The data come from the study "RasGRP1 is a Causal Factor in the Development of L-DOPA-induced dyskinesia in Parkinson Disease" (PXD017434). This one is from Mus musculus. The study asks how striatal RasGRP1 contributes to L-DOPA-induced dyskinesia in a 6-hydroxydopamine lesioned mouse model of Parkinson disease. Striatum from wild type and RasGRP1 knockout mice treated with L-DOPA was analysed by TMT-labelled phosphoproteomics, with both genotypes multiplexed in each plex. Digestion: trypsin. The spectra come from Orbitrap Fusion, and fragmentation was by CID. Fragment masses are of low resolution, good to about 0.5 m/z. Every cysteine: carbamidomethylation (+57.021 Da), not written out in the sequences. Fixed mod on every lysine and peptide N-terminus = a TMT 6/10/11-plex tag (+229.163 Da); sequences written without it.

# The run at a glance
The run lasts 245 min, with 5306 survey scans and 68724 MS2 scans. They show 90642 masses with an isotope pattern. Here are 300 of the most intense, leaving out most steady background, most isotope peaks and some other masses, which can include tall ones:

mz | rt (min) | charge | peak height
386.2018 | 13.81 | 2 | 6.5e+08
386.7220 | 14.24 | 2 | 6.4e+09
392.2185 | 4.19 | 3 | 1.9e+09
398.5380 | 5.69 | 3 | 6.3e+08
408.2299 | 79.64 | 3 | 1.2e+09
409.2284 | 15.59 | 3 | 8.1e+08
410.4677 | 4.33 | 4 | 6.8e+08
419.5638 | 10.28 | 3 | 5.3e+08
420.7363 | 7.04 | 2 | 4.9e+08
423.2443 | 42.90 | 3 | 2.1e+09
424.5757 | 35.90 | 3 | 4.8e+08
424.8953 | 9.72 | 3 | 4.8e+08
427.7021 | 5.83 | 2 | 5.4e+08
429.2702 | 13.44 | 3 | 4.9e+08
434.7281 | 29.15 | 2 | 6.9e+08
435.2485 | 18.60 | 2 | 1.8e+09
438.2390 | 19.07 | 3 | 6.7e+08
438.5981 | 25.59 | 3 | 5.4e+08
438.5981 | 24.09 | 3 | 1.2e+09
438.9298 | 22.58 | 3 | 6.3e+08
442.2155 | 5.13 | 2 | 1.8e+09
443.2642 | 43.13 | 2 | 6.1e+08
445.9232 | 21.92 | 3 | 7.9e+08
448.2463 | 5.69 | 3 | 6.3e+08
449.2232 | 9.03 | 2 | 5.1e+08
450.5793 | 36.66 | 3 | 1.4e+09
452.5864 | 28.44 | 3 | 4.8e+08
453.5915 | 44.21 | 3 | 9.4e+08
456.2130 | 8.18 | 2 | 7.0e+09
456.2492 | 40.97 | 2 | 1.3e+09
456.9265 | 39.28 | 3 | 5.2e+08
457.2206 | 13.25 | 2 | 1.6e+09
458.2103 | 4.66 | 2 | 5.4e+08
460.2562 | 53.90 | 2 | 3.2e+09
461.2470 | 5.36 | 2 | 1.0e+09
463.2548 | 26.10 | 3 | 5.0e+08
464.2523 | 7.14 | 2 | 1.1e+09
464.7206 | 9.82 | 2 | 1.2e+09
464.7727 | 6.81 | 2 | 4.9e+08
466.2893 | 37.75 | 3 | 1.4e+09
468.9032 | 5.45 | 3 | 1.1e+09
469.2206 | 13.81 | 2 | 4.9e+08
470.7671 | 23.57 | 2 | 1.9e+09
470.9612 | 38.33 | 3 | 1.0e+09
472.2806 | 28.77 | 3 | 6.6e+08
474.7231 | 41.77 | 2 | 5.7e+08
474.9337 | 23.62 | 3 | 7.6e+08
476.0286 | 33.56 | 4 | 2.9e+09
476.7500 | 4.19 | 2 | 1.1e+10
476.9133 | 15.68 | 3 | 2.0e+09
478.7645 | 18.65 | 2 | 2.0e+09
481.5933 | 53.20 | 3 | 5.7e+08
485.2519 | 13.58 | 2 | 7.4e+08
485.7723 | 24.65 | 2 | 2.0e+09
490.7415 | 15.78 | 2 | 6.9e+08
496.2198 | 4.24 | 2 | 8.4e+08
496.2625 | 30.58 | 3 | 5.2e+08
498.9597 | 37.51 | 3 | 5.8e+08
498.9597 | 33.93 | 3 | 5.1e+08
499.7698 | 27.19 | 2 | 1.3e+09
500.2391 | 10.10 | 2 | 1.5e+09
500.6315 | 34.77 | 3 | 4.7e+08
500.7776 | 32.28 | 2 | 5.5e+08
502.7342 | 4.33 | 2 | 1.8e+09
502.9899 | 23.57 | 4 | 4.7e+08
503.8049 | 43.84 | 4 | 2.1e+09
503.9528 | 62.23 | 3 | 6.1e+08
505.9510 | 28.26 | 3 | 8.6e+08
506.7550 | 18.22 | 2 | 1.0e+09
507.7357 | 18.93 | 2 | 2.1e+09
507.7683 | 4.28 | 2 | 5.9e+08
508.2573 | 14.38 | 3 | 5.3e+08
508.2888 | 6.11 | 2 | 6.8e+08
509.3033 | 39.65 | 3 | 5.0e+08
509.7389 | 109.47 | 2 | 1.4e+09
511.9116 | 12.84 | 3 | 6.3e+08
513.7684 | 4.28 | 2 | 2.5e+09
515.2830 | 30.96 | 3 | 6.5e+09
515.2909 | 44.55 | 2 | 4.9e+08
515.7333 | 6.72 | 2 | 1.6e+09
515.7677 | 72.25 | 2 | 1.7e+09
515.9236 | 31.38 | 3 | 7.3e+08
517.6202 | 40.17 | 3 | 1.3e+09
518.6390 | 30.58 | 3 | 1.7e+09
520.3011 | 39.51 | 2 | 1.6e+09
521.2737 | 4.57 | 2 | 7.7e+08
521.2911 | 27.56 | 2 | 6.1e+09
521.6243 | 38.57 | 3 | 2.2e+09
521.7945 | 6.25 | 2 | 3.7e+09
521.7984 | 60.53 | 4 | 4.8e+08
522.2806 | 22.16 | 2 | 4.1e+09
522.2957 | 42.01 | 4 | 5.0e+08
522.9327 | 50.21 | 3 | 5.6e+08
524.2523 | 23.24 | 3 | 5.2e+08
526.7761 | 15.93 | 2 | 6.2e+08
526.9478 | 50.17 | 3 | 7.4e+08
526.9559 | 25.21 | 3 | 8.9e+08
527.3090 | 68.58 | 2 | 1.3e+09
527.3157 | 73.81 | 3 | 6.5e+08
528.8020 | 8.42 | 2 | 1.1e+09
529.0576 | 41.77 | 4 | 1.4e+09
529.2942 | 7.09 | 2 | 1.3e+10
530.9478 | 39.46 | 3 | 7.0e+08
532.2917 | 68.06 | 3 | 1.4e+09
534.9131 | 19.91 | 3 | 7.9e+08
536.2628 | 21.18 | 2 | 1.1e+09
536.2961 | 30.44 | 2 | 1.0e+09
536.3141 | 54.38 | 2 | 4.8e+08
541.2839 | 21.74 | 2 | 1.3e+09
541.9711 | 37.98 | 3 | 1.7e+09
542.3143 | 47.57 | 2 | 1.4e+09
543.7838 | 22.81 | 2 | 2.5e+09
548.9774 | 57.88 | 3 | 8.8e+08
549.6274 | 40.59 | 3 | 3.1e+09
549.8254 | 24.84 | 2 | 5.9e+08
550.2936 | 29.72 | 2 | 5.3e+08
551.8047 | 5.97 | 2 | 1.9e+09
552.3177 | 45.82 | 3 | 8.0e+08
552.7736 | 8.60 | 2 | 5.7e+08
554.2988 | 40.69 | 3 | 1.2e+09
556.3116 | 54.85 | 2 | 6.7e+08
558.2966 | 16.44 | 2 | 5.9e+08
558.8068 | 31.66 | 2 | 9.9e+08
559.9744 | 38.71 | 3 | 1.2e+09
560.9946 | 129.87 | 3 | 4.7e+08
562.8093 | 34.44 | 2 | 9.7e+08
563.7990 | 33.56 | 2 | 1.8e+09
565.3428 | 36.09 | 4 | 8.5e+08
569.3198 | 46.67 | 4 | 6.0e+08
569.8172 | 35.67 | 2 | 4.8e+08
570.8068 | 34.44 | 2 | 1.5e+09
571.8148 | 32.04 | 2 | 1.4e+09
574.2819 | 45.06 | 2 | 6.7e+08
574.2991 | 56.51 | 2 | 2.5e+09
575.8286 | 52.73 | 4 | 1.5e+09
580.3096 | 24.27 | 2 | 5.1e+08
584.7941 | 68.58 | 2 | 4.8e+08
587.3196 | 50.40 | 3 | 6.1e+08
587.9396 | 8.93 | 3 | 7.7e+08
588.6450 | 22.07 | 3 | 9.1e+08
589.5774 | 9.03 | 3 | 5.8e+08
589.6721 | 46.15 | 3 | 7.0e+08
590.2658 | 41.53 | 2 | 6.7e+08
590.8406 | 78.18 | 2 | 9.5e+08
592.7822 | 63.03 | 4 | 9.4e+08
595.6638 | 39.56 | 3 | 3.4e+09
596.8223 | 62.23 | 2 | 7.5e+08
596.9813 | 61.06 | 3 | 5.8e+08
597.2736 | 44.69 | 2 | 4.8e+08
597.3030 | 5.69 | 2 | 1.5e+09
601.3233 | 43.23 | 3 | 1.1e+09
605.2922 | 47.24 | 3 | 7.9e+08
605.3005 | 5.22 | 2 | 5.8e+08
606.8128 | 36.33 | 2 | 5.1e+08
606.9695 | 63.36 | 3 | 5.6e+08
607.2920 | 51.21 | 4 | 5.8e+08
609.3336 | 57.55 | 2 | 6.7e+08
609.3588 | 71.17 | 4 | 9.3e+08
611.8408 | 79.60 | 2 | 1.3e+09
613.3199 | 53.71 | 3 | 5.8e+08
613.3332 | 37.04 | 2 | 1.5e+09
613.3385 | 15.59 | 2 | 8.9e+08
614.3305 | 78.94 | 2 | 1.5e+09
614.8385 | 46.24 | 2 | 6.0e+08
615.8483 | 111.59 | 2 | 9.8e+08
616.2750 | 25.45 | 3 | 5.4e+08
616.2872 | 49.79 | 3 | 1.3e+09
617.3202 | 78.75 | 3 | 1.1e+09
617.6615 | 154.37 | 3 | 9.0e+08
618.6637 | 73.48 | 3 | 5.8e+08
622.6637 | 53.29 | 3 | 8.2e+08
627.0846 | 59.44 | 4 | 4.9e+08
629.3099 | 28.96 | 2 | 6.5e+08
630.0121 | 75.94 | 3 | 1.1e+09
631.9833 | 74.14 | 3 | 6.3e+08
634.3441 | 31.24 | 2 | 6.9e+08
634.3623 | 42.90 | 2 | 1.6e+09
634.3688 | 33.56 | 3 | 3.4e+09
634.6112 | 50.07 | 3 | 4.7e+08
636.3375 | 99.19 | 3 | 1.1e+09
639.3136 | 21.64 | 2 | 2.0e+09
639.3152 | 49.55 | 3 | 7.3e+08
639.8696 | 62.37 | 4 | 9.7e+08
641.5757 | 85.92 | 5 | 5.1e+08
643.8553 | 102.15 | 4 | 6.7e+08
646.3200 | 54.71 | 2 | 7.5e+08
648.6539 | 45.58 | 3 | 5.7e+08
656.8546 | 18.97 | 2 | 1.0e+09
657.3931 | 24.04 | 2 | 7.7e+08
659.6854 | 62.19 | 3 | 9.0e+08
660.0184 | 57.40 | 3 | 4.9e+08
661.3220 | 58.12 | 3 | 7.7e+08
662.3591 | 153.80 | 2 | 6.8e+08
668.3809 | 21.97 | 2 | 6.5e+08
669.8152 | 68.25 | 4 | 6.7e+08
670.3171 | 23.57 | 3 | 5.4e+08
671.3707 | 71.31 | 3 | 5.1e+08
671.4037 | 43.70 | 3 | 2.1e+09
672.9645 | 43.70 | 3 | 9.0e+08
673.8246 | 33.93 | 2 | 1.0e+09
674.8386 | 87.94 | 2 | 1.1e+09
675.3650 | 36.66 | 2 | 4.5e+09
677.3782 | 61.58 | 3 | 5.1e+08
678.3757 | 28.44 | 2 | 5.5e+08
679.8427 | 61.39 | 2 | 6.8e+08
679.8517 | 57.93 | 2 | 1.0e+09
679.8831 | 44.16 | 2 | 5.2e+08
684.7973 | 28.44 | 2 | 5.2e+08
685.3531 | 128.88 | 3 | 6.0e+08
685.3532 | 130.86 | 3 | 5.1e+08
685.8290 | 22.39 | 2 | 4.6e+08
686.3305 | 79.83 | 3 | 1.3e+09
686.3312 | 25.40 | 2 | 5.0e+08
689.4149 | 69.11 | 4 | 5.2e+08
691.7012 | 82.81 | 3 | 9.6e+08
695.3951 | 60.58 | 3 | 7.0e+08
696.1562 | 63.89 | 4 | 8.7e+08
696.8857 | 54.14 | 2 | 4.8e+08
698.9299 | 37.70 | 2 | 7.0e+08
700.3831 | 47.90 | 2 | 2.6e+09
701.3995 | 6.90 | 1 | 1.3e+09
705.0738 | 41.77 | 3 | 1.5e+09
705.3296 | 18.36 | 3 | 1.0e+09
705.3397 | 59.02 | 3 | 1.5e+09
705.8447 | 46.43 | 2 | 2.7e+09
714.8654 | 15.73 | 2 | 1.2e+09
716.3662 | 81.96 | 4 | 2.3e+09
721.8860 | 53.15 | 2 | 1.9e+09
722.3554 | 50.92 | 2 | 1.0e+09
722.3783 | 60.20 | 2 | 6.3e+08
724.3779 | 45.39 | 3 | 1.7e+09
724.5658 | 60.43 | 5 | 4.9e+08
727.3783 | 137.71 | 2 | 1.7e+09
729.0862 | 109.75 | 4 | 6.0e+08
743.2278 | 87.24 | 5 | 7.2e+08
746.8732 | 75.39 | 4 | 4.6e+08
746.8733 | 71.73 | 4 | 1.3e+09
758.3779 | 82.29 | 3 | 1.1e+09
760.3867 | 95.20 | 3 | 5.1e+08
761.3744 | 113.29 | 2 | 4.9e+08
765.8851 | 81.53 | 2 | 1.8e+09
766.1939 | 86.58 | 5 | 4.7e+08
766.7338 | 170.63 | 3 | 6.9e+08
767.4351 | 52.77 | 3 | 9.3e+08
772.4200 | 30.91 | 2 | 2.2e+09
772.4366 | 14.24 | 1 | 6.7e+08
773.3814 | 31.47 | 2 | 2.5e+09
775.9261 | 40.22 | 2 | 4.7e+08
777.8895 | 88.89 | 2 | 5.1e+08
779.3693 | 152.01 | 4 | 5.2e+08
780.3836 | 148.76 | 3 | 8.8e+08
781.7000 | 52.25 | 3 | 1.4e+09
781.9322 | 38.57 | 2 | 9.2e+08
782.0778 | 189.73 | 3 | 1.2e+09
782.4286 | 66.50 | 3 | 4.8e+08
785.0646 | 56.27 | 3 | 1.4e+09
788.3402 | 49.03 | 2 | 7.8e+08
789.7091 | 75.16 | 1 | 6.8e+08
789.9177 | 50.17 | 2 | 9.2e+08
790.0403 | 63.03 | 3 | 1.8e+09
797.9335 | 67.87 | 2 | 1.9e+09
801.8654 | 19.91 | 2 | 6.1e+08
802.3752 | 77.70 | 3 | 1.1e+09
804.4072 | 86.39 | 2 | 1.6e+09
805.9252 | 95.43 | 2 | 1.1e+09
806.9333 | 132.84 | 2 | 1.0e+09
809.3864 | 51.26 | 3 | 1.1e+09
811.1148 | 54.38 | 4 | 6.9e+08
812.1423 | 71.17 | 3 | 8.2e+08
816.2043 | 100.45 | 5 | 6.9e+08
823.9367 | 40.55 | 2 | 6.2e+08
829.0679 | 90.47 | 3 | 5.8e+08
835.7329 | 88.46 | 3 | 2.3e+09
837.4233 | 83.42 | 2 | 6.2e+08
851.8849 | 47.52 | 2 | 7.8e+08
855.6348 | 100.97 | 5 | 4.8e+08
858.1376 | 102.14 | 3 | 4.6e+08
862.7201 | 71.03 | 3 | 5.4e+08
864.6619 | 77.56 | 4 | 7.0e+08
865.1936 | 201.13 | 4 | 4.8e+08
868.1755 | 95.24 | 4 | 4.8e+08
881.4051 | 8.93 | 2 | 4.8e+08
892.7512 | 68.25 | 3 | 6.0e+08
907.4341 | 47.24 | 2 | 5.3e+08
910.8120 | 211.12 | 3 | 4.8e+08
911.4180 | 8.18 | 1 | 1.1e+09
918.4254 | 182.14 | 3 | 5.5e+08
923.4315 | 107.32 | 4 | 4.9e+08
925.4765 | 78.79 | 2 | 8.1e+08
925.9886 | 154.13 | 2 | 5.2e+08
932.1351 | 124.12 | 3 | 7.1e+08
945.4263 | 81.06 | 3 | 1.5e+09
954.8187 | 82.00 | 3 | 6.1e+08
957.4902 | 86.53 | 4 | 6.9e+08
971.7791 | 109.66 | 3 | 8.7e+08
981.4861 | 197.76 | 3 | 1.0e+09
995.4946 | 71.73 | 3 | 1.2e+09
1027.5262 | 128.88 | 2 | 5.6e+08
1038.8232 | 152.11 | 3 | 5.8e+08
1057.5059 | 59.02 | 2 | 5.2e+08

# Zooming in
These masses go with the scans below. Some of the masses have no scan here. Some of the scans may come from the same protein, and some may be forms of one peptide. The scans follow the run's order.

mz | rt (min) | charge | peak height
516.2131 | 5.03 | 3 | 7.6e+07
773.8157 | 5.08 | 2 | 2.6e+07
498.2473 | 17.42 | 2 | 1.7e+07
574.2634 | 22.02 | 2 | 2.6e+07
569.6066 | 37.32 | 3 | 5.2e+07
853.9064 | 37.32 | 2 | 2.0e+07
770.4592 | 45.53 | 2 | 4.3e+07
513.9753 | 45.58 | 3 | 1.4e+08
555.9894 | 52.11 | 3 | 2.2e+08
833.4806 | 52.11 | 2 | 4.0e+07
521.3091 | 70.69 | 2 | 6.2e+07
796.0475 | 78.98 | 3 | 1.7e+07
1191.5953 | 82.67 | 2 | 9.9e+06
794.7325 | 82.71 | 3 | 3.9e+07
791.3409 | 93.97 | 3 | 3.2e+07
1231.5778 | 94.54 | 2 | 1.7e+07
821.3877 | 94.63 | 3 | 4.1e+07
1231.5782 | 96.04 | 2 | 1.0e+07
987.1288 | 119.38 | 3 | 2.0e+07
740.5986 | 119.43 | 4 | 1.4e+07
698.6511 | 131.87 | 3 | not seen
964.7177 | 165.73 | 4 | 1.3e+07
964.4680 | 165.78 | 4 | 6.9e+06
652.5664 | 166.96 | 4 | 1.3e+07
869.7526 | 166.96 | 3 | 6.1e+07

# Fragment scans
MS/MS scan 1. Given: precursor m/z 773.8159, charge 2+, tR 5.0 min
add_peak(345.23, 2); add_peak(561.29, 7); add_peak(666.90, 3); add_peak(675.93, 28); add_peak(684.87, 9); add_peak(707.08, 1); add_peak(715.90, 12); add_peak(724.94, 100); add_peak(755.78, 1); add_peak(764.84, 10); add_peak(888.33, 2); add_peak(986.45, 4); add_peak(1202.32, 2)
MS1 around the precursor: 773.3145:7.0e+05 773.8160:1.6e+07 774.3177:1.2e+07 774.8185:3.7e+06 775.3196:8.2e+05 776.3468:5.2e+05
Hits:
1) DTDHS(ph)RS(ph)PSR: very weak, 25%
2) DTDHSRS(ph)PS(ph)R: very weak, 25%
3) DTDHS(ph)RSPS(ph)R: very weak, 5%
Positional isomers that this scan does not fully resolve.
Fragment matches (top candidate): 345.23 is b1+ | 561.29 is b3+ | 724.94 is parent-H3PO4++ | 764.84 is parent-H2O++ | 888.33 is y7-H3PO4+ | 986.45 is y7+

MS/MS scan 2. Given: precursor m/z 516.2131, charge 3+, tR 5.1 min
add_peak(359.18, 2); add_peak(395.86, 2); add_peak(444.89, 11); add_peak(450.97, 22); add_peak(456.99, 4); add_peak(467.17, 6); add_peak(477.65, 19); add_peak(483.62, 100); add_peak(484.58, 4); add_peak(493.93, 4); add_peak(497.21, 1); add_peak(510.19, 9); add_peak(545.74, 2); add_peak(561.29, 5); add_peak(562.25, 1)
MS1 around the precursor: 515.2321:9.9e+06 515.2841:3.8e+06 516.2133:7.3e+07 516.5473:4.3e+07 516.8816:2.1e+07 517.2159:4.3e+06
Hits:
1) DTDHS(ph)RS(ph)PSR: weak, 55%
Fragment matches: 359.18 is y3+ | 444.89 is y7-H3PO4++ | 483.62 is parent-H3PO4+++ | 493.93 is y7++ | 510.19 is parent-H2O+++ | 561.29 is b3+ | 562.25 is b3+ M+1

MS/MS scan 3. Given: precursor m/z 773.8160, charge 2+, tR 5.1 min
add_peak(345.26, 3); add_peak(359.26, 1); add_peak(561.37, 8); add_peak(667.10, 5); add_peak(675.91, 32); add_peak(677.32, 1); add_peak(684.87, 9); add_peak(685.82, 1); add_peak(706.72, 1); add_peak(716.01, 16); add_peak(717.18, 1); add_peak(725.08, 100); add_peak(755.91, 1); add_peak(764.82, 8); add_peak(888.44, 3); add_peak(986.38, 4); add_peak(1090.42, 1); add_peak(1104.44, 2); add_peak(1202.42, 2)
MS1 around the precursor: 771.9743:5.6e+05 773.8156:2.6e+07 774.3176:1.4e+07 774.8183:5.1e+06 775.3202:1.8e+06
Hits:
1) DTDHS(ph)RS(ph)PSR: strong, 85%
Fragment matches: 345.26 is b1+ | 359.26 is y3+ | 561.37 is b3+ | 725.08 is parent-H3PO4++ | 764.82 is parent-H2O++ | 888.44 is y7-H3PO4+ | 986.38 is y7+ | 1090.42 is b7-H3PO4+ | 1104.44 is y9-H3PO4+

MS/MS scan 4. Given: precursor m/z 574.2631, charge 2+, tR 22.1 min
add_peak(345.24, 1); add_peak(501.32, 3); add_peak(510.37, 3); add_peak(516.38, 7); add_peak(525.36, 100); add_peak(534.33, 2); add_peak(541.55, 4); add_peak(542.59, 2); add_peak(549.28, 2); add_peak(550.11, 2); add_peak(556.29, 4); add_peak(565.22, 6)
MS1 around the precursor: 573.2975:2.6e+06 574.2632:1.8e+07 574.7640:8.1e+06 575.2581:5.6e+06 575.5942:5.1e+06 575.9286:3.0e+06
Hits:
1) DSS(ph)SSSLR: weak, 40%
2) DS(ph)SSSSLR: weak, 40%
3) DSSSS(ph)SLR: very weak, 5%
Positional isomers that this scan does not fully resolve.
Fragment matches (top candidate): 345.24 is b1+ | 501.32 is b3-H3PO4+ | 525.36 is parent-H3PO4++ | 549.28 is y5+ | 565.22 is parent-H2O++

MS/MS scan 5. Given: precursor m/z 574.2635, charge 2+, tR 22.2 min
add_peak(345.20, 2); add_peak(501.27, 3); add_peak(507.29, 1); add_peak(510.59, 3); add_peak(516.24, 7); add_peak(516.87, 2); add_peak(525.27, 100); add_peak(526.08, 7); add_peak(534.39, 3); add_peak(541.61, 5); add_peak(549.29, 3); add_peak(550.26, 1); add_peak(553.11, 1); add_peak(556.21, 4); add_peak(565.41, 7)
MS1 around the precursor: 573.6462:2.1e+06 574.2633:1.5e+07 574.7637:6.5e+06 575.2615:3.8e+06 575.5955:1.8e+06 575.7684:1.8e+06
Hits:
1) DSS(ph)SSSLR: weak, 40%
2) DS(ph)SSSSLR: weak, 40%
Positional isomers that this scan does not fully resolve.
Fragment matches (top candidate): 501.27 is b3-H3PO4+ | 525.27 is parent-H3PO4++ | 549.29 is y5+ | 550.26 is y5+ M+1 | 565.41 is parent-H2O++

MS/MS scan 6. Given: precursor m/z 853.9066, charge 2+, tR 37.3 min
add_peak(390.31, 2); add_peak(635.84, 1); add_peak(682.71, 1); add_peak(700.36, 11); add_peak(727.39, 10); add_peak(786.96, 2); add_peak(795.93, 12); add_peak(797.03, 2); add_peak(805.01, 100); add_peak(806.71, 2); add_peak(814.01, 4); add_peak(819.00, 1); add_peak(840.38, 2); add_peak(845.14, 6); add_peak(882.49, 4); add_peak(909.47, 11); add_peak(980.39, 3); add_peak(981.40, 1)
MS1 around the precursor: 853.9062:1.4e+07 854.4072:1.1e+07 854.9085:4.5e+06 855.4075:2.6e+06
Hits:
1) SHTGDLS(ph)PNVQSR: strong, 90%
Fragment matches: 700.36 is y6+ | 727.39 is b5+ | 805.01 is parent-H3PO4++ | 845.14 is parent-H2O++ | 882.49 is y8-H3PO4+ | 909.47 is b7-H3PO4+ | 980.39 is y8+ | 981.40 is y8+ M+1

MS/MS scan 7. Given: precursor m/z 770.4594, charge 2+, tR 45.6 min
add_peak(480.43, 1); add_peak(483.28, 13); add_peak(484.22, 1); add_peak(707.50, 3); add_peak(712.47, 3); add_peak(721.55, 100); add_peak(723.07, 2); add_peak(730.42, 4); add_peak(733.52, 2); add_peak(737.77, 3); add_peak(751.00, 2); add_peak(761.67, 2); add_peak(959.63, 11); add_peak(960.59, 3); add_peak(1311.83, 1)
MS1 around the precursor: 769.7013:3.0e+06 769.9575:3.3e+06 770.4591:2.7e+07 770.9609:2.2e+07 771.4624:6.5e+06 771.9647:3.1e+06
Hits:
1) AVT(ph)PEKK: strong, 90%
Fragment matches: 483.28 is b3-H3PO4+ | 484.22 is b3-H3PO4+ M+1 | 721.55 is parent-H3PO4++ | 733.52 is y2+ | 959.63 is y4+ | 960.59 is y4+ M+1

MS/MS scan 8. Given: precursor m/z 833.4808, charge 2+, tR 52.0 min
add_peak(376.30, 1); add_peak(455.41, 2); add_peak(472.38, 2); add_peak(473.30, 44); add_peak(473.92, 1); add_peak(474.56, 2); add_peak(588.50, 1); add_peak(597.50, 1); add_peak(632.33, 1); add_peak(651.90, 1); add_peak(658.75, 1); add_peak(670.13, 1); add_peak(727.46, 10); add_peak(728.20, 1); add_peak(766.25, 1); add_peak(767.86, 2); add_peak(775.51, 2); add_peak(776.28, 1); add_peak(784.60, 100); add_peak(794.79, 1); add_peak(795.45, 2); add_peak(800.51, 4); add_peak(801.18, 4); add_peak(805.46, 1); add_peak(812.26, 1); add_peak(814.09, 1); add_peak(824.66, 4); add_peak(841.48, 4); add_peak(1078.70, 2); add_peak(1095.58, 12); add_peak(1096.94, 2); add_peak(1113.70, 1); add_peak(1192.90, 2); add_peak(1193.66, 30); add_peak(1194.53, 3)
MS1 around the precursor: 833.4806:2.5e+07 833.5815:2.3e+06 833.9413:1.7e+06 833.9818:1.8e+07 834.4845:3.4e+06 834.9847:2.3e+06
Hits:
1) AKS(ph)PGVDPK: very strong, 98%
Fragment matches: 376.30 is y1+ | 455.41 is y2-H2O+ | 473.30 is y2+ | 727.46 is b3-H3PO4+ | 784.60 is parent-H3PO4++ | 841.48 is y6+ | 1078.70 is b6+ | 1095.58 is b7-H3PO4+ | 1193.66 is b7+ | 1194.53 is b7+ M+1

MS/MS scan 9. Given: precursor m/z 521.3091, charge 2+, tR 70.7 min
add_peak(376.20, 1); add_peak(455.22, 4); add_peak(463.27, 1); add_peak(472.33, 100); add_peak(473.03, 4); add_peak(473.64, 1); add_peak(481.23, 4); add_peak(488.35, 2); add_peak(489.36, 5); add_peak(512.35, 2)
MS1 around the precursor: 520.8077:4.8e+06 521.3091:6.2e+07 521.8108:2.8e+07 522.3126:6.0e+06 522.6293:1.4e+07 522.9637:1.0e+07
Hits:
1) VNRGGGPR: weak, 60%
Fragment matches: 512.35 is parent-H2O++

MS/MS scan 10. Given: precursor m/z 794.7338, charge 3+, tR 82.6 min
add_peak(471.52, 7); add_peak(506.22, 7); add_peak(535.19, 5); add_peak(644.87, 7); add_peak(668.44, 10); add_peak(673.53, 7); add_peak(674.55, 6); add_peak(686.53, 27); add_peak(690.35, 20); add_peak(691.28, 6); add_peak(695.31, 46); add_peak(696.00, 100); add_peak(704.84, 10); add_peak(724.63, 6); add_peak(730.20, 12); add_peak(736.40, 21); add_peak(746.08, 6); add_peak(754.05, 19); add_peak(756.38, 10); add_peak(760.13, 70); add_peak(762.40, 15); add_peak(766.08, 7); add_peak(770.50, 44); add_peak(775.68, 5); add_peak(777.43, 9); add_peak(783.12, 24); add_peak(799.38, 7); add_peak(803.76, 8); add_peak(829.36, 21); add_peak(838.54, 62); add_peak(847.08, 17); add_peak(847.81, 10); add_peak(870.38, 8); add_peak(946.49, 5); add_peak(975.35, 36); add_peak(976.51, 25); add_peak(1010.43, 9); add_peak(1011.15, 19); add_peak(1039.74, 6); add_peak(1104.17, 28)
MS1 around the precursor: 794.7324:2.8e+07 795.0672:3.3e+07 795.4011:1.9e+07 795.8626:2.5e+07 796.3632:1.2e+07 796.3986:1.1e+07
Hits:
1) KPASVS(ph)PTTPTSPTEGEAS: weak, 55%
2) KPASVSPTT(ph)PTSPTEGEAS: very weak, 20%
3) KPAS(ph)VSPTTPTSPTEGEAS: very weak, 5%
Positional isomers that this scan does not fully resolve.
Fragment matches (top candidate): 471.52 is b5++ | 506.22 is b6-H3PO4++ | 690.35 is y7+ | 691.28 is y7+ M+1 | 704.84 is b9++ | 762.40 is parent-H3PO4+++ | 777.43 is y8+ | 803.76 is b11++ | 975.35 is y10+ | 976.51 is y10+ M+1 | 1010.43 is b15++

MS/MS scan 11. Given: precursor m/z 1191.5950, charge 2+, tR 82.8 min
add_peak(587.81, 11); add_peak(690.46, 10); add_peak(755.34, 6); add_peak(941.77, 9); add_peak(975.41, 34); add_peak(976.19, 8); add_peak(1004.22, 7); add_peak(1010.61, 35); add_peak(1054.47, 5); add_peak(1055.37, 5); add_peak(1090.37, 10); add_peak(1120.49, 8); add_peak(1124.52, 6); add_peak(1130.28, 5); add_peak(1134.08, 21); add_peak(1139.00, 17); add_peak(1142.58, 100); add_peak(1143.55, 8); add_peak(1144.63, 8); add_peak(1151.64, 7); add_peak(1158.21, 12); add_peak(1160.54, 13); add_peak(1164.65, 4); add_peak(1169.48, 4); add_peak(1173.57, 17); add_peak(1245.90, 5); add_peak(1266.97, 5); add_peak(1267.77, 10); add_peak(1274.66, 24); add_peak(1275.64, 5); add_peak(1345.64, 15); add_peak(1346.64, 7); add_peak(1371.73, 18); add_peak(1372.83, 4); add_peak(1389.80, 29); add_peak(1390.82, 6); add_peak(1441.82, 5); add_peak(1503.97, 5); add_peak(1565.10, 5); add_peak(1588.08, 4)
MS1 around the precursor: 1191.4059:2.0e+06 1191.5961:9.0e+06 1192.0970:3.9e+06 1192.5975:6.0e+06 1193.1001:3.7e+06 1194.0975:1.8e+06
Hits:
1) KPASVS(ph)PTTPTSPTEGEAS: strong, 90%
Fragment matches: 587.81 is b1+ | 690.46 is y7+ | 941.77 is b5+ | 975.41 is y10+ | 1010.61 is b6-H3PO4+ or b15++ | 1090.37 is b18-H3PO4++ | 1142.58 is parent-H3PO4++ | 1274.66 is y13+ | 1275.64 is y13+ M+1 | 1389.80 is b9-H2O+ | 1441.82 is y14+ | 1588.08 is b11-H2O+

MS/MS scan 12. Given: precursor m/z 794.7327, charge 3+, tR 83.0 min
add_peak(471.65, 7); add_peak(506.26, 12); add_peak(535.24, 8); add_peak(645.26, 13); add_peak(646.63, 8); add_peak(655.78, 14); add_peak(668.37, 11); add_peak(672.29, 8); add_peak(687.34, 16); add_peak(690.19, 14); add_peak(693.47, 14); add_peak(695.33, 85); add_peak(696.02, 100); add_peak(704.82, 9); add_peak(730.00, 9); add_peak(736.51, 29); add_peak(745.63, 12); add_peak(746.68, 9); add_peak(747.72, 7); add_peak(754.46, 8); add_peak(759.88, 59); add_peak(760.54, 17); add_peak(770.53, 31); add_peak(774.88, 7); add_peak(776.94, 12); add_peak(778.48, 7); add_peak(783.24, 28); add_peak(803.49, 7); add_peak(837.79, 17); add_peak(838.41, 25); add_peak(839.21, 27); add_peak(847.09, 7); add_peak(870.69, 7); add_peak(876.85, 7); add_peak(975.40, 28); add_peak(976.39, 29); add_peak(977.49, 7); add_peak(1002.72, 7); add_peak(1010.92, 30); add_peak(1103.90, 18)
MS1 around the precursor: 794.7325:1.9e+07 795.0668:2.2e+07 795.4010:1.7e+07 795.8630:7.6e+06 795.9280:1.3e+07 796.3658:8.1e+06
Hits:
1) KPASVS(ph)PTTPTSPTEGEAS: weak, 50%
2) KPAS(ph)VSPTTPTSPTEGEAS: very weak, 15%
3) KPASVSPTT(ph)PTSPTEGEAS: very weak, 15%
Positional isomers that this scan does not fully resolve.
Fragment matches (top candidate): 655.78 is b9-H3PO4++ | 672.29 is y7-H2O+ | 690.19 is y7+ | 695.33 is b9-H2O++ | 704.82 is b9++ | 754.46 is b11-H3PO4++ | 803.49 is b11++ | 975.40 is y10+ | 1010.92 is b15++ | 1103.90 is b17++

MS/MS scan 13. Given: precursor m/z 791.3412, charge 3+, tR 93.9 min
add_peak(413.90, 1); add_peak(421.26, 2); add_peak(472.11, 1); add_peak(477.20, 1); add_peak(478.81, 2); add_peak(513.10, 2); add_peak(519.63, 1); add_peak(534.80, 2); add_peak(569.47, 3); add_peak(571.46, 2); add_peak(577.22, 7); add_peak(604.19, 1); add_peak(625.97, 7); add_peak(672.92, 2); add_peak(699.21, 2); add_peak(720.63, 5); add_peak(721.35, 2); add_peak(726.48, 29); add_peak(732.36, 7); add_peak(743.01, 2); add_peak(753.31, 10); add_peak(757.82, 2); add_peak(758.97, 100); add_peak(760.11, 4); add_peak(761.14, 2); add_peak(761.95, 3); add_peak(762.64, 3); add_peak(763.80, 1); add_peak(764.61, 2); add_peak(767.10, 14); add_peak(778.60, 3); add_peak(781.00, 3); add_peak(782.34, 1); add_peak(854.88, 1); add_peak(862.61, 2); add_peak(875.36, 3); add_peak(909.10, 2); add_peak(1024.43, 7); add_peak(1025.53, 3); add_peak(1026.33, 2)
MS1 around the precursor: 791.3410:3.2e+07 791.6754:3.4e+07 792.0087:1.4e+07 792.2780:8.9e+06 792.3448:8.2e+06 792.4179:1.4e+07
Hits:
1) DQFGSS(ph)HS(ph)LPEVQQHMR: weak, 50%
2) DQFGS(ph)SHS(ph)LPEVQQHMR: very weak, 35%
Positional isomers that this scan does not fully resolve.
Fragment matches (top candidate): 625.97 is b9-H3PO4++ | 758.97 is parent-H3PO4+++ | 1024.43 is y8+ | 1025.53 is y8+ M+1

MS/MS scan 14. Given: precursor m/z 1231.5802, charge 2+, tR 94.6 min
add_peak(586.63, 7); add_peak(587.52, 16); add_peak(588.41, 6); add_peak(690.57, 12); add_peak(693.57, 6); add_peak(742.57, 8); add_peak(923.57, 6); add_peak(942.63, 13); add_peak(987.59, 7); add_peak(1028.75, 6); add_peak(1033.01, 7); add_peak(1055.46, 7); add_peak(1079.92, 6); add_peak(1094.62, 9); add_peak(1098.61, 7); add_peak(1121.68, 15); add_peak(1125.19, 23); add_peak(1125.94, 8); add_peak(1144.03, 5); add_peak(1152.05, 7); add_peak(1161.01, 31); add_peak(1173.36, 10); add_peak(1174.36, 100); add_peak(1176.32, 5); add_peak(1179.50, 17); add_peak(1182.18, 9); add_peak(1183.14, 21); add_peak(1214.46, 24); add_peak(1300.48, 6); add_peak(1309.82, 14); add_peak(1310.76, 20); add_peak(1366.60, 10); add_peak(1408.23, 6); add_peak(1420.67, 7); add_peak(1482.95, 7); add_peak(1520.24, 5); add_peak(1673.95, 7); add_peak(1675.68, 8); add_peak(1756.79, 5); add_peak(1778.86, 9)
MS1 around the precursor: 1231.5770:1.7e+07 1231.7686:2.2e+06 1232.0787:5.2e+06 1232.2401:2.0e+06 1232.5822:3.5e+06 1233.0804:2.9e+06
Hits:
1) KPASVSPTT(ph)PTS(ph)PTEGEAS: weak, 40%
2) KPASVS(ph)PTTPTS(ph)PTEGEAS: very weak, 15%
3) KPASVSPT(ph)TPTS(ph)PTEGEAS: very weak, 10%
Positional isomers that this scan does not fully resolve.
Fragment matches (top candidate): 587.52 is b1+ | 588.41 is b1+ M+1 | 690.57 is y7+ | 923.57 is b5-H2O+ | 1028.75 is b6+ | 1055.46 is y10+ | 1094.62 is b17-H3PO4++ | 1125.94 is b7+ | 1179.50 is b18++ | 1309.82 is b9-H3PO4+ | 1778.86 is y17+

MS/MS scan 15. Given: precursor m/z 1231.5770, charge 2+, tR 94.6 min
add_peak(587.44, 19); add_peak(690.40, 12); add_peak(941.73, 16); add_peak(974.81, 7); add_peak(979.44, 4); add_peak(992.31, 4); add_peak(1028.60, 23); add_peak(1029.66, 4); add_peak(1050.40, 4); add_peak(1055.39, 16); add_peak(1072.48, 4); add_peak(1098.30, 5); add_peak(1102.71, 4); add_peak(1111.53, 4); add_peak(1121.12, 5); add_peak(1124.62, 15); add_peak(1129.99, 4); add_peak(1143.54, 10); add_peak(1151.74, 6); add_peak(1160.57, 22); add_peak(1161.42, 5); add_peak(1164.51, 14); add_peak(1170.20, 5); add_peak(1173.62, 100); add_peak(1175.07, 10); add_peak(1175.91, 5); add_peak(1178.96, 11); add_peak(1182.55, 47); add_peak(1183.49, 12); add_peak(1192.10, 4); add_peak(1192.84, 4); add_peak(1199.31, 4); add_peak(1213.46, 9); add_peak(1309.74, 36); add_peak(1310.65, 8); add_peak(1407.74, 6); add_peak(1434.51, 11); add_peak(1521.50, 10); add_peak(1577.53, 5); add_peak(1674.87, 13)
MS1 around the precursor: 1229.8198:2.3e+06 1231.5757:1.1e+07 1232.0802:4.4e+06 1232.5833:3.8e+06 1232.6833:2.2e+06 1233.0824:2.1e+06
Compared with scan 11, the neutral mass is about 79.96 Da heavier. Recurring here: scan 11's b1+, b5+ and y7+. Shifted by that mass: that scan's y10+ to 1055.39, y14+ to 1521.50.
Hits:
1) KPASVSPTT(ph)PTS(ph)PTEGEAS: weak, 60%
2) KPASVSPT(ph)TPTS(ph)PTEGEAS: very weak, 25%
3) KPASVSPTT(ph)PT(ph)SPTEGEAS: very weak, 5%
Positional isomers that this scan does not fully resolve.
Fragment matches (top candidate): 587.44 is b1+ | 690.40 is y7+ | 941.73 is b5+ | 1028.60 is b6+ | 1029.66 is b6+ M+1 | 1055.39 is y10+ | 1129.99 is b18-H3PO4++ | 1143.54 is b17++ | 1178.96 is b18++ | 1182.55 is parent-H3PO4++ | 1309.74 is b9-H3PO4+ | 1310.65 is b9-H3PO4+ M+1 | 1407.74 is b9+ | 1434.51 is y13+ | 1521.50 is y14+ | 1674.87 is b12-H3PO4+

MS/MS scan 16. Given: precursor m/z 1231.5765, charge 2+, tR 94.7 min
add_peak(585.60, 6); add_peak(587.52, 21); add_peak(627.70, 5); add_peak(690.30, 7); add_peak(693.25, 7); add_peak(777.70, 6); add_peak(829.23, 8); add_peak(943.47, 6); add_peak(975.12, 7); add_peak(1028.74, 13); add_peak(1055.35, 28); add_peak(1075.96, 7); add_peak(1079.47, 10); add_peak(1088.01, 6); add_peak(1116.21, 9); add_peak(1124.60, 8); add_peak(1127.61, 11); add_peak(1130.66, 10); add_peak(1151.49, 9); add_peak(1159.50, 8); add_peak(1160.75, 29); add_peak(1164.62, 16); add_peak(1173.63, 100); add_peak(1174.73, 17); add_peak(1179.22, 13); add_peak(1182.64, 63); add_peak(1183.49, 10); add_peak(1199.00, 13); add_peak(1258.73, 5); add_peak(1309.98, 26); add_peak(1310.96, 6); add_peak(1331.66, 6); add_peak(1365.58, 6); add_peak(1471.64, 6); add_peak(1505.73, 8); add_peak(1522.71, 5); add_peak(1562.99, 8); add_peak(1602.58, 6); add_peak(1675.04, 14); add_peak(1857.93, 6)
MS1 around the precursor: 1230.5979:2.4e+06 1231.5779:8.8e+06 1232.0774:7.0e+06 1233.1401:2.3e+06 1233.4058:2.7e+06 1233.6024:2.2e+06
Hits:
1) KPASVSPTT(ph)PTS(ph)PTEGEAS: weak, 40%
2) KPASVS(ph)PTTPTS(ph)PTEGEAS: very weak, 20%
3) KPASVSPT(ph)TPTS(ph)PTEGEAS: very weak, 15%
4) KPASVSPTT(ph)PT(ph)SPTEGEAS: very weak, 5%
Positional isomers that this scan does not fully resolve.
Fragment matches (top candidate): 587.52 is b1+ | 690.30 is y7+ | 1028.74 is b6+ | 1055.35 is y10+ | 1079.47 is b16++ | 1179.22 is b18++ | 1182.64 is parent-H3PO4++ | 1309.98 is b9-H3PO4+ | 1310.96 is b9-H3PO4+ M+1 | 1522.71 is y15-H3PO4+ | 1602.58 is y15-H2O+ | 1675.04 is b12-H3PO4+ | 1857.93 is y18-H2O+

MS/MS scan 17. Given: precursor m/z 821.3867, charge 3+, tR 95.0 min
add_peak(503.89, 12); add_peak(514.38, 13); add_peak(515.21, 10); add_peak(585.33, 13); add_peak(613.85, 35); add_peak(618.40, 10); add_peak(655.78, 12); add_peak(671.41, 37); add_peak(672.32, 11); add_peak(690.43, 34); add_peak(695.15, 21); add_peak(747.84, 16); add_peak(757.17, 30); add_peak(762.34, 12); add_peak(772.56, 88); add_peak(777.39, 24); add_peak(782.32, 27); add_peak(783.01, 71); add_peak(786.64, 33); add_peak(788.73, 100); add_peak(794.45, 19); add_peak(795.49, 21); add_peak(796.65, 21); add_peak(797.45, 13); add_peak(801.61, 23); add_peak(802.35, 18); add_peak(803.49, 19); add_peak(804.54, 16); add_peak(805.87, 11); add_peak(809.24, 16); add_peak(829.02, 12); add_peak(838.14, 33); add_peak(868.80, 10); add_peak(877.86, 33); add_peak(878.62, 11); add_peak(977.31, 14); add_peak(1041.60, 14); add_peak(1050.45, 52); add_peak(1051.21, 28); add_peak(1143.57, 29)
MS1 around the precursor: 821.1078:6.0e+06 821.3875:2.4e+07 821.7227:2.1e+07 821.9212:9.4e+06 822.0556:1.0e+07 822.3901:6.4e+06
Hits:
1) KPASVS(ph)PTT(ph)PTSPTEGEAS: very weak, 35%
2) KPASVSPTT(ph)PTS(ph)PTEGEAS: very weak, 15%
3) KPASVS(ph)PT(ph)TPTSPTEGEAS: very weak, 10%
4) KPASVS(ph)PTTPTS(ph)PTEGEAS: very weak, 10%
Positional isomers that this scan does not fully resolve.
Fragment matches (top candidate): 690.43 is y7+ | 777.39 is y8+ | 788.73 is parent-H3PO4+++ | 794.45 is b11-H3PO4++ | 838.14 is b12-H3PO4++ | 1041.60 is b15-H2O++ | 1050.45 is b15++ | 1143.57 is b17++

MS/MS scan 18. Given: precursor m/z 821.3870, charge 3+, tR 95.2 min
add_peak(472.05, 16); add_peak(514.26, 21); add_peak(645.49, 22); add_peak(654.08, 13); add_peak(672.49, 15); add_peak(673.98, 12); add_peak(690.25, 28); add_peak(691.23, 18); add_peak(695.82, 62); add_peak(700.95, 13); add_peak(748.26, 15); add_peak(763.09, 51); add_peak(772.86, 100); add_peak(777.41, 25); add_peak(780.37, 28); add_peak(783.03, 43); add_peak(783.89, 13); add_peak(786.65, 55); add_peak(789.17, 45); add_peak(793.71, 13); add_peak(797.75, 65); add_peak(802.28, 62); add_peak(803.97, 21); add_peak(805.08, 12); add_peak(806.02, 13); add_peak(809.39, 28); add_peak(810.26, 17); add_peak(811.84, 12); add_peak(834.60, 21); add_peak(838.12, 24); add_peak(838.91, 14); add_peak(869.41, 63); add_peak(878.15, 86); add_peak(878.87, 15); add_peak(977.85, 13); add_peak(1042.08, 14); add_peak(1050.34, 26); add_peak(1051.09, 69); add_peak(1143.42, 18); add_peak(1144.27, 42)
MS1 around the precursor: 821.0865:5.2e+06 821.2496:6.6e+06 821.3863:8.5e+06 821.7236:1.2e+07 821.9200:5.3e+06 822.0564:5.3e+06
Hits:
1) KPASVS(ph)PTT(ph)PTSPTEGEAS: very weak, 35%
2) KPASVS(ph)PTTPTS(ph)PTEGEAS: very weak, 15%
3) KPASVS(ph)PT(ph)TPTSPTEGEAS: very weak, 5%
4) KPAS(ph)VSPTT(ph)PTSPTEGEAS: very weak, 5%
Positional isomers that this scan does not fully resolve.
Fragment matches (top candidate): 654.08 is b8++ | 690.25 is y7+ | 695.82 is b9-H3PO4++ | 777.41 is y8+ | 789.17 is parent-H3PO4+++ | 834.60 is b11-H2O++ | 838.12 is b12-H3PO4++ | 878.15 is y9+ or b12-H2O++ | 1050.34 is b15++ | 1143.42 is b17++

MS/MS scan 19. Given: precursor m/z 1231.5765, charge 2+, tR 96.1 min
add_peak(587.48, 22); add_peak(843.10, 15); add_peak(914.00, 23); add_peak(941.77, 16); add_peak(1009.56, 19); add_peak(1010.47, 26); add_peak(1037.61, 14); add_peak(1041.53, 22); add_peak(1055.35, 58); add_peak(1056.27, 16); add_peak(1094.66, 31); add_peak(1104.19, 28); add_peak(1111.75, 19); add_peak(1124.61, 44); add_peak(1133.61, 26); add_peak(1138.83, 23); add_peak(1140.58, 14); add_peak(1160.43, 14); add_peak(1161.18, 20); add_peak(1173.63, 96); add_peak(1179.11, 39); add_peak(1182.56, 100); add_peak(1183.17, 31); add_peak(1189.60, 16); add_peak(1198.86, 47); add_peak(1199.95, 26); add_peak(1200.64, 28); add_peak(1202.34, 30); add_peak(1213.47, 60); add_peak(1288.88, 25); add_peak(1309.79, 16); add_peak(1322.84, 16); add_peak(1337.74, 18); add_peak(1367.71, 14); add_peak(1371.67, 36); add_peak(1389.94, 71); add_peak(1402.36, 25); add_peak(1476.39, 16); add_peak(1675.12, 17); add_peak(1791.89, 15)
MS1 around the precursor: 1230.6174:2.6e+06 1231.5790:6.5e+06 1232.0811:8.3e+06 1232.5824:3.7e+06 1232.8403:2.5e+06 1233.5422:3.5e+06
Relative to scan 11, the neutral mass is about 79.96 Da heavier. The peaks in common include scan 11's b1+ and b5+. Moved by the same mass: scan 11's y10+ to 1055.35.
Hits:
1) KPASVS(ph)PTTPTS(ph)PTEGEAS: moderate, 70%
Fragment matches: 587.48 is b1+ | 941.77 is b5+ | 1010.47 is b6-H3PO4+ | 1055.35 is y10+ | 1056.27 is y10+ M+1 | 1094.66 is b17-H3PO4++ | 1179.11 is b18++ | 1182.56 is parent-H3PO4++ | 1288.88 is b8-H2O+ | 1309.79 is b9-H3PO4+

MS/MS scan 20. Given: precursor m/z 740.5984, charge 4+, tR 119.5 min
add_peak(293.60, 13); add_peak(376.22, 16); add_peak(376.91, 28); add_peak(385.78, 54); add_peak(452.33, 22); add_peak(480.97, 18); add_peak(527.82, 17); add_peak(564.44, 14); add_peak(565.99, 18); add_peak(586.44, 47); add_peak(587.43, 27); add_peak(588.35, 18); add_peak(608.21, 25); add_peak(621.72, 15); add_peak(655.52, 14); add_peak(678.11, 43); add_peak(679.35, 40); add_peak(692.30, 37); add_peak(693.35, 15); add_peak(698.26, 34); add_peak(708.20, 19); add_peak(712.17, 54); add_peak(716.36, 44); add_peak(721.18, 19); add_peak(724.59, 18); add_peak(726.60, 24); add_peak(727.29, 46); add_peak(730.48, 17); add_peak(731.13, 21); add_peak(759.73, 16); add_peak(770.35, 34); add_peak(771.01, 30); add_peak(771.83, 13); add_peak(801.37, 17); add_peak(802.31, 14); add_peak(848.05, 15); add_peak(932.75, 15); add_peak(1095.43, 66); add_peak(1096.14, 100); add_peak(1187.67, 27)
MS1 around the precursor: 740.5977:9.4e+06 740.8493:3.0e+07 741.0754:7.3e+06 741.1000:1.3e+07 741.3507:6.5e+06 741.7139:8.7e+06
Hits:
1) QDEMDES(ph)DDDLDDKPSPIK: strong, 90%
Fragment matches: 376.22 is y1+ | 385.78 is y5++ | 564.44 is y6++ | 586.44 is y3+ | 655.52 is y4-H2O+ | 716.36 is parent-H3PO4++++ | 770.35 is y5+ | 1095.43 is b14++ | 1187.67 is b16++

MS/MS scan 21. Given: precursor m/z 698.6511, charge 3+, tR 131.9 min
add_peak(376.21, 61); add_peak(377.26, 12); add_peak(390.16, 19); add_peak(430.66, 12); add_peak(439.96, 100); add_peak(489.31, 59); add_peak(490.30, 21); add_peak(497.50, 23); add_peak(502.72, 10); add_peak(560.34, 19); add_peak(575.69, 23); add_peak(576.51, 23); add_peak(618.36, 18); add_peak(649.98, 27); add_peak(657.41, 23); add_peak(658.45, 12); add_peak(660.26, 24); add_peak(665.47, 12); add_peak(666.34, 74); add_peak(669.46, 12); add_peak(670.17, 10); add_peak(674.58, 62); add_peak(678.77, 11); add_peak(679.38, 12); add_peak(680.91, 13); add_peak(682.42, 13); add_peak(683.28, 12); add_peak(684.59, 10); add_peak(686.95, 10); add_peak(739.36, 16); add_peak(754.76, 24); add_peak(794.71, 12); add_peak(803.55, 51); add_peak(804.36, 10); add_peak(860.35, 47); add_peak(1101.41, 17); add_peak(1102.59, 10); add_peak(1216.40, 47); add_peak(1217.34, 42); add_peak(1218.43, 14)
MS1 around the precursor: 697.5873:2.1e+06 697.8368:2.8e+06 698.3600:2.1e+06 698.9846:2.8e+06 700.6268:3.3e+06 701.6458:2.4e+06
Hits:
1) AEEDS(ph)MEDPYELK: very strong, 99%
Fragment matches: 376.21 is y1+ | 377.26 is y1+ M+1 | 439.96 is y5++ | 489.31 is y2+ | 490.30 is y2+ M+1 | 497.50 is y6++ | 618.36 is y3+ | 657.41 is b9++ | 666.34 is parent-H3PO4+++ | 754.76 is b11-H3PO4++ | 803.55 is b11++ | 1101.41 is b7+ | 1102.59 is b7+ M+1 | 1216.40 is b8+ | 1217.34 is b8+ M+1

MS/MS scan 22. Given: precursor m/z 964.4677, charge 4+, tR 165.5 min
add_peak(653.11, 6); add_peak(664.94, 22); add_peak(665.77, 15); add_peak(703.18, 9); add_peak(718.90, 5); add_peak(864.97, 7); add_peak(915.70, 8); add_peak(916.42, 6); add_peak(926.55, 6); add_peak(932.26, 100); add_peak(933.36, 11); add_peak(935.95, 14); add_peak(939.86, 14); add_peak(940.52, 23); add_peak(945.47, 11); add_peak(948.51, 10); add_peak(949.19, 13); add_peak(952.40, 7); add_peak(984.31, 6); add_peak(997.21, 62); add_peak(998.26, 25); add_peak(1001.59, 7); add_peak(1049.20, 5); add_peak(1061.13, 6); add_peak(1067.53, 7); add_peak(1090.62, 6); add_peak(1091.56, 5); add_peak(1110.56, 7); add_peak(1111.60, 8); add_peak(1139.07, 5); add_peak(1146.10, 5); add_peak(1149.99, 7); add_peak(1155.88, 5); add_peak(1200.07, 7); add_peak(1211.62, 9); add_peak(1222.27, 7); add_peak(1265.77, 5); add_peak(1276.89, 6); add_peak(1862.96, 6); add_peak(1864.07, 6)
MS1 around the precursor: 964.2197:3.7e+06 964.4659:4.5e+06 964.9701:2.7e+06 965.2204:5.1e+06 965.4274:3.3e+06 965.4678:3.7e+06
Hits:
1) NVGNNSFNDIMEANLPS(ph)PSPKPTPSSDMTVR: weak, 45%
2) NVGNNSFNDIMEANLPSPS(ph)PKPTPSSDMTVR: very weak, 10%
Positional isomers that this scan does not fully resolve.
Fragment matches (top candidate): 664.94 is y16+++ | 703.18 is y17+++ | 864.97 is y14++ | 932.26 is b15++ | 945.47 is b7-NH3+ | 948.51 is y15++ | 997.21 is y16++ | 1090.62 is y10+ | 1091.56 is y10+ M+1 | 1110.56 is y18++ | 1146.10 is y19++ | 1862.96 is b15+ | 1864.07 is b15+ M+1

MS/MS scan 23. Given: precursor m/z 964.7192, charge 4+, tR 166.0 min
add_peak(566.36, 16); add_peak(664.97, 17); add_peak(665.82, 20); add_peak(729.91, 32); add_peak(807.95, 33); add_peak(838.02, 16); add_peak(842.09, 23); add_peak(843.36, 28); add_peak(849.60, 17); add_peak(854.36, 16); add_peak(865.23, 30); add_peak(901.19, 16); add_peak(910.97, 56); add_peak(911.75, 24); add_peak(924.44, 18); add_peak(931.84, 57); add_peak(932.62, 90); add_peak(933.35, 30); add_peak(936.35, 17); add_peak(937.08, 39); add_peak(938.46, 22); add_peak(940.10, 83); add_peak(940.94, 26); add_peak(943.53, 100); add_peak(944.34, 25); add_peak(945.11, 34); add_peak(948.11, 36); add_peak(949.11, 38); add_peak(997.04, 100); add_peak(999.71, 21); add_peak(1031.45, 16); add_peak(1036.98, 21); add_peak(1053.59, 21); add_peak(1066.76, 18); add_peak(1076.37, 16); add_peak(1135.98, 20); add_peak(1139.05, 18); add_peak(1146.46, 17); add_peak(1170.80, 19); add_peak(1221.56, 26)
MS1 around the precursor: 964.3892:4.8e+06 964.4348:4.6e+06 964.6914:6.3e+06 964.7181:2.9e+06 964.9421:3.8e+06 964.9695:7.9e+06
Hits:
1) NVGNNSFNDIMEANLPSPSPKPTPSS(ph)DMTVR with an M+1 precursor: very weak, 15%
2) NVGNNSFNDIMEANLPSPSPKPT(ph)PSSDMTVR with an M+1 precursor: very weak, 10%
3) NVGNNSFNDIMEANLPSPSPKPTPS(ph)SDMTVR with an M+1 precursor: very weak, 10%
4) NVGNNSFNDIMEANLPSPSPKPTPSSDMT(ph)VR with an M+1 precursor: very weak, 5%
Positional isomers that this scan does not fully resolve.
Fragment matches (top candidate): 931.84 is b15++ | 940.10 is parent-H3PO4++++ | 948.11 is y16-H3PO4++ or y15++ | 997.04 is y16++ | 1053.59 is y17++ | 1076.37 is b8+ | 1146.46 is y19++

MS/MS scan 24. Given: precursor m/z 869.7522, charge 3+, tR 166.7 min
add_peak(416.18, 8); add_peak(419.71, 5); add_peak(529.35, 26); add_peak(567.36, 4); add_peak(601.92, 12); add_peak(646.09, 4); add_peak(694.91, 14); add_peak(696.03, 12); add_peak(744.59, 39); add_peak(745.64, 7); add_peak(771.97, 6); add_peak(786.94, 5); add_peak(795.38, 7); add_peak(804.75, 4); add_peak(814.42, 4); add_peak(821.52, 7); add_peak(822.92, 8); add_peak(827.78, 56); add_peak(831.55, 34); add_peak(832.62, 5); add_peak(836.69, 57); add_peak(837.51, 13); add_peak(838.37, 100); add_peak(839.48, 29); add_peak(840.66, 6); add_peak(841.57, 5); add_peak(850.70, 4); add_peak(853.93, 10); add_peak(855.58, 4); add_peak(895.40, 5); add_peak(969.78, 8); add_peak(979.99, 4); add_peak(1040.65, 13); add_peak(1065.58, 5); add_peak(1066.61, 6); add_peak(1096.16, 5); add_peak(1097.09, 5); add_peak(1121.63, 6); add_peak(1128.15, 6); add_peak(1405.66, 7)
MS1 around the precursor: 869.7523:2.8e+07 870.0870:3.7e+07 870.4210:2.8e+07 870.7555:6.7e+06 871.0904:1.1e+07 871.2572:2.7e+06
Hits:
1) SFGSGTELGHWVTT(ph)PPDIPGSR: moderate, 80%
2) SFGSGTELGHWVT(ph)TPPDIPGSR: very weak, 10%
Positional isomers that this scan does not fully resolve.
Fragment matches (top candidate): 416.18 is y4+ | 419.71 is y8++ | 529.35 is y5+ | 601.92 is b10++ or y11-NH3++ | 694.91 is b11++ | 744.59 is b12++ | 771.97 is y13++ | 821.52 is y8-NH3+ | 838.37 is y8+ | 839.48 is y8+ M+1 | 895.40 is b7+ | 1065.58 is b9+ | 1096.16 is b19-H3PO4++ | 1121.63 is y11-H3PO4+ | 1405.66 is y12+

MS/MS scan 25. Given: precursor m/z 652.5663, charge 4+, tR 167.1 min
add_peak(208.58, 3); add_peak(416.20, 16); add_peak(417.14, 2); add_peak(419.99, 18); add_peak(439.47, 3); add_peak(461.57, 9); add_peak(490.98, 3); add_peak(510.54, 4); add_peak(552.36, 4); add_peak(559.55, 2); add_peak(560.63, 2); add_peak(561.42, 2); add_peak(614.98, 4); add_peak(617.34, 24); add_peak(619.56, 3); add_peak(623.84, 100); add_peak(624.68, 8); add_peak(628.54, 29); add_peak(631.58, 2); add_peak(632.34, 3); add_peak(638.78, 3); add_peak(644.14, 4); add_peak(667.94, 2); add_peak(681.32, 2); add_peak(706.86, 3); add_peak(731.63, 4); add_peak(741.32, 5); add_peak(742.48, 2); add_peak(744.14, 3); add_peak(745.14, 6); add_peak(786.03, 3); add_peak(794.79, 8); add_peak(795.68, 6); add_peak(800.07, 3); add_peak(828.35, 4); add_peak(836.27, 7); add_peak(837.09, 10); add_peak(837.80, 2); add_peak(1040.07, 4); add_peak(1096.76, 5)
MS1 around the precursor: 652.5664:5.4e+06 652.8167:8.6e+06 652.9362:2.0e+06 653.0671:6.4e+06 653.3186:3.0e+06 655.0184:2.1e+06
Hits:
1) SFGSGTELGHWVTT(ph)PPDIPGSR: moderate, 70%
2) SFGSGTELGHWVT(ph)TPPDIPGSR: very weak, 5%
3) SFGS(ph)GTELGHWVTTPPDIPGSR: very weak, 5%
Positional isomers that this scan does not fully resolve.
Fragment matches (top candidate): 208.58 is y4++ | 416.20 is y4+ | 417.14 is y4+ M+1 | 419.99 is y8++ | 461.57 is y9-H3PO4++ | 628.54 is parent-H3PO4++++ | 644.14 is y6+ | 741.32 is y7+ | 742.48 is y7+ M+1 | 786.03 is b13-H2O++ | 794.79 is b13++ | 836.27 is b14-H3PO4++ | 1040.07 is b17++

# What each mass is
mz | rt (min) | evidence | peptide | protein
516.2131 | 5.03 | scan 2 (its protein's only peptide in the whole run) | DTDHS(ph)RS(ph)PSR (uncertain) | Srsf4, if the peptide is right (rests on one peptide)
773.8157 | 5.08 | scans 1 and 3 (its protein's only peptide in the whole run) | DTDHS(ph)RS(ph)PSR | Srsf4 (rests on one peptide)
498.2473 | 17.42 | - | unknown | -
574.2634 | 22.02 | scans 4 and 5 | DSS(ph)SSSLR (only a guess) | Pclo, if the peptide is right
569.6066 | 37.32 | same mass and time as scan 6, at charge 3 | SHTGDLS(ph)PNVQSR | Asap1
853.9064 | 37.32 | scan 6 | SHTGDLS(ph)PNVQSR | Asap1
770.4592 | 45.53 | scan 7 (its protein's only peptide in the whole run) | AVT(ph)PEKK | Pnma8b (rests on one peptide)
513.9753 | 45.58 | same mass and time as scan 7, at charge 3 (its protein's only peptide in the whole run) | AVT(ph)PEKK | Pnma8b (rests on one peptide)
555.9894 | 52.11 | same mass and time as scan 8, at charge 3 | AKS(ph)PGVDPK | Pclo
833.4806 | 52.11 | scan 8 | AKS(ph)PGVDPK | Pclo
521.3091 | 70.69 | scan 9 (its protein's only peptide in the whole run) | VNRGGGPR (uncertain) | Alyref2, if the peptide is right (rests on one peptide)
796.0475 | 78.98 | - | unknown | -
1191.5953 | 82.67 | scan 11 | KPASVS(ph)PTTPTSPTEGEAS | Dync1li1
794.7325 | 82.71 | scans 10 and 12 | KPASVS(ph)PTTPTSPTEGEAS (site uncertain) | Dync1li1
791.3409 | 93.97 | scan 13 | DQFGSS(ph)HS(ph)LPEVQQHMR (site uncertain) | Pclo
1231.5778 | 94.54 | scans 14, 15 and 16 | KPASVSPTT(ph)PTS(ph)PTEGEAS (site uncertain) | Dync1li1
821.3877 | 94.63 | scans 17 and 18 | KPASVS(ph)PTT(ph)PTSPTEGEAS (only a guess) | Dync1li1, if the peptide is right
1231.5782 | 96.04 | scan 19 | KPASVS(ph)PTTPTS(ph)PTEGEAS (uncertain) | Dync1li1, if the peptide is right
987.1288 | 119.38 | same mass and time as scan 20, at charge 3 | QDEMDES(ph)DDDLDDKPSPIK | Asap1
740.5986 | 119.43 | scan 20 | QDEMDES(ph)DDDLDDKPSPIK | Asap1
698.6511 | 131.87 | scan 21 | AEEDS(ph)MEDPYELK | Pclo
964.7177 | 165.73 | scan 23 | NVGNNSFNDIMEANLPSPSPKPTPSS(ph)DMTVR with an M+1 precursor (only a guess) | Asap1, if the peptide is right
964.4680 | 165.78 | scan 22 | NVGNNSFNDIMEANLPS(ph)PSPKPTPSSDMTVR (only a guess) | Asap1, if the peptide is right
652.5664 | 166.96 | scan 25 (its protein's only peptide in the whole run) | SFGSGTELGHWVTT(ph)PPDIPGSR (site uncertain) | Slc25a46 (rests on one peptide)
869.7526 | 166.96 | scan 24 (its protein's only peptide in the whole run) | SFGSGTELGHWVTT(ph)PPDIPGSR (site uncertain) | Slc25a46 (rests on one peptide)

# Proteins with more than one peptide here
- Scans 6 and 20: 2 peptides of Arf-GAP with SH3 domain, ANK repeat and PH domain-containing protein 1 (Asap1, Q9QWY8). These scans cover residues 726-744 and 1039-1051 of its 1147 residues. Scans 22 and 23 may belong here too.
- Scans 8, 13 and 21: 3 peptides of Protein piccolo (Pclo, Q9QYX7). These scans cover residues 4038-4050, 4318-4334 and 4542-4550 of its 5068 residues. Scans 4 and 5 may belong here too.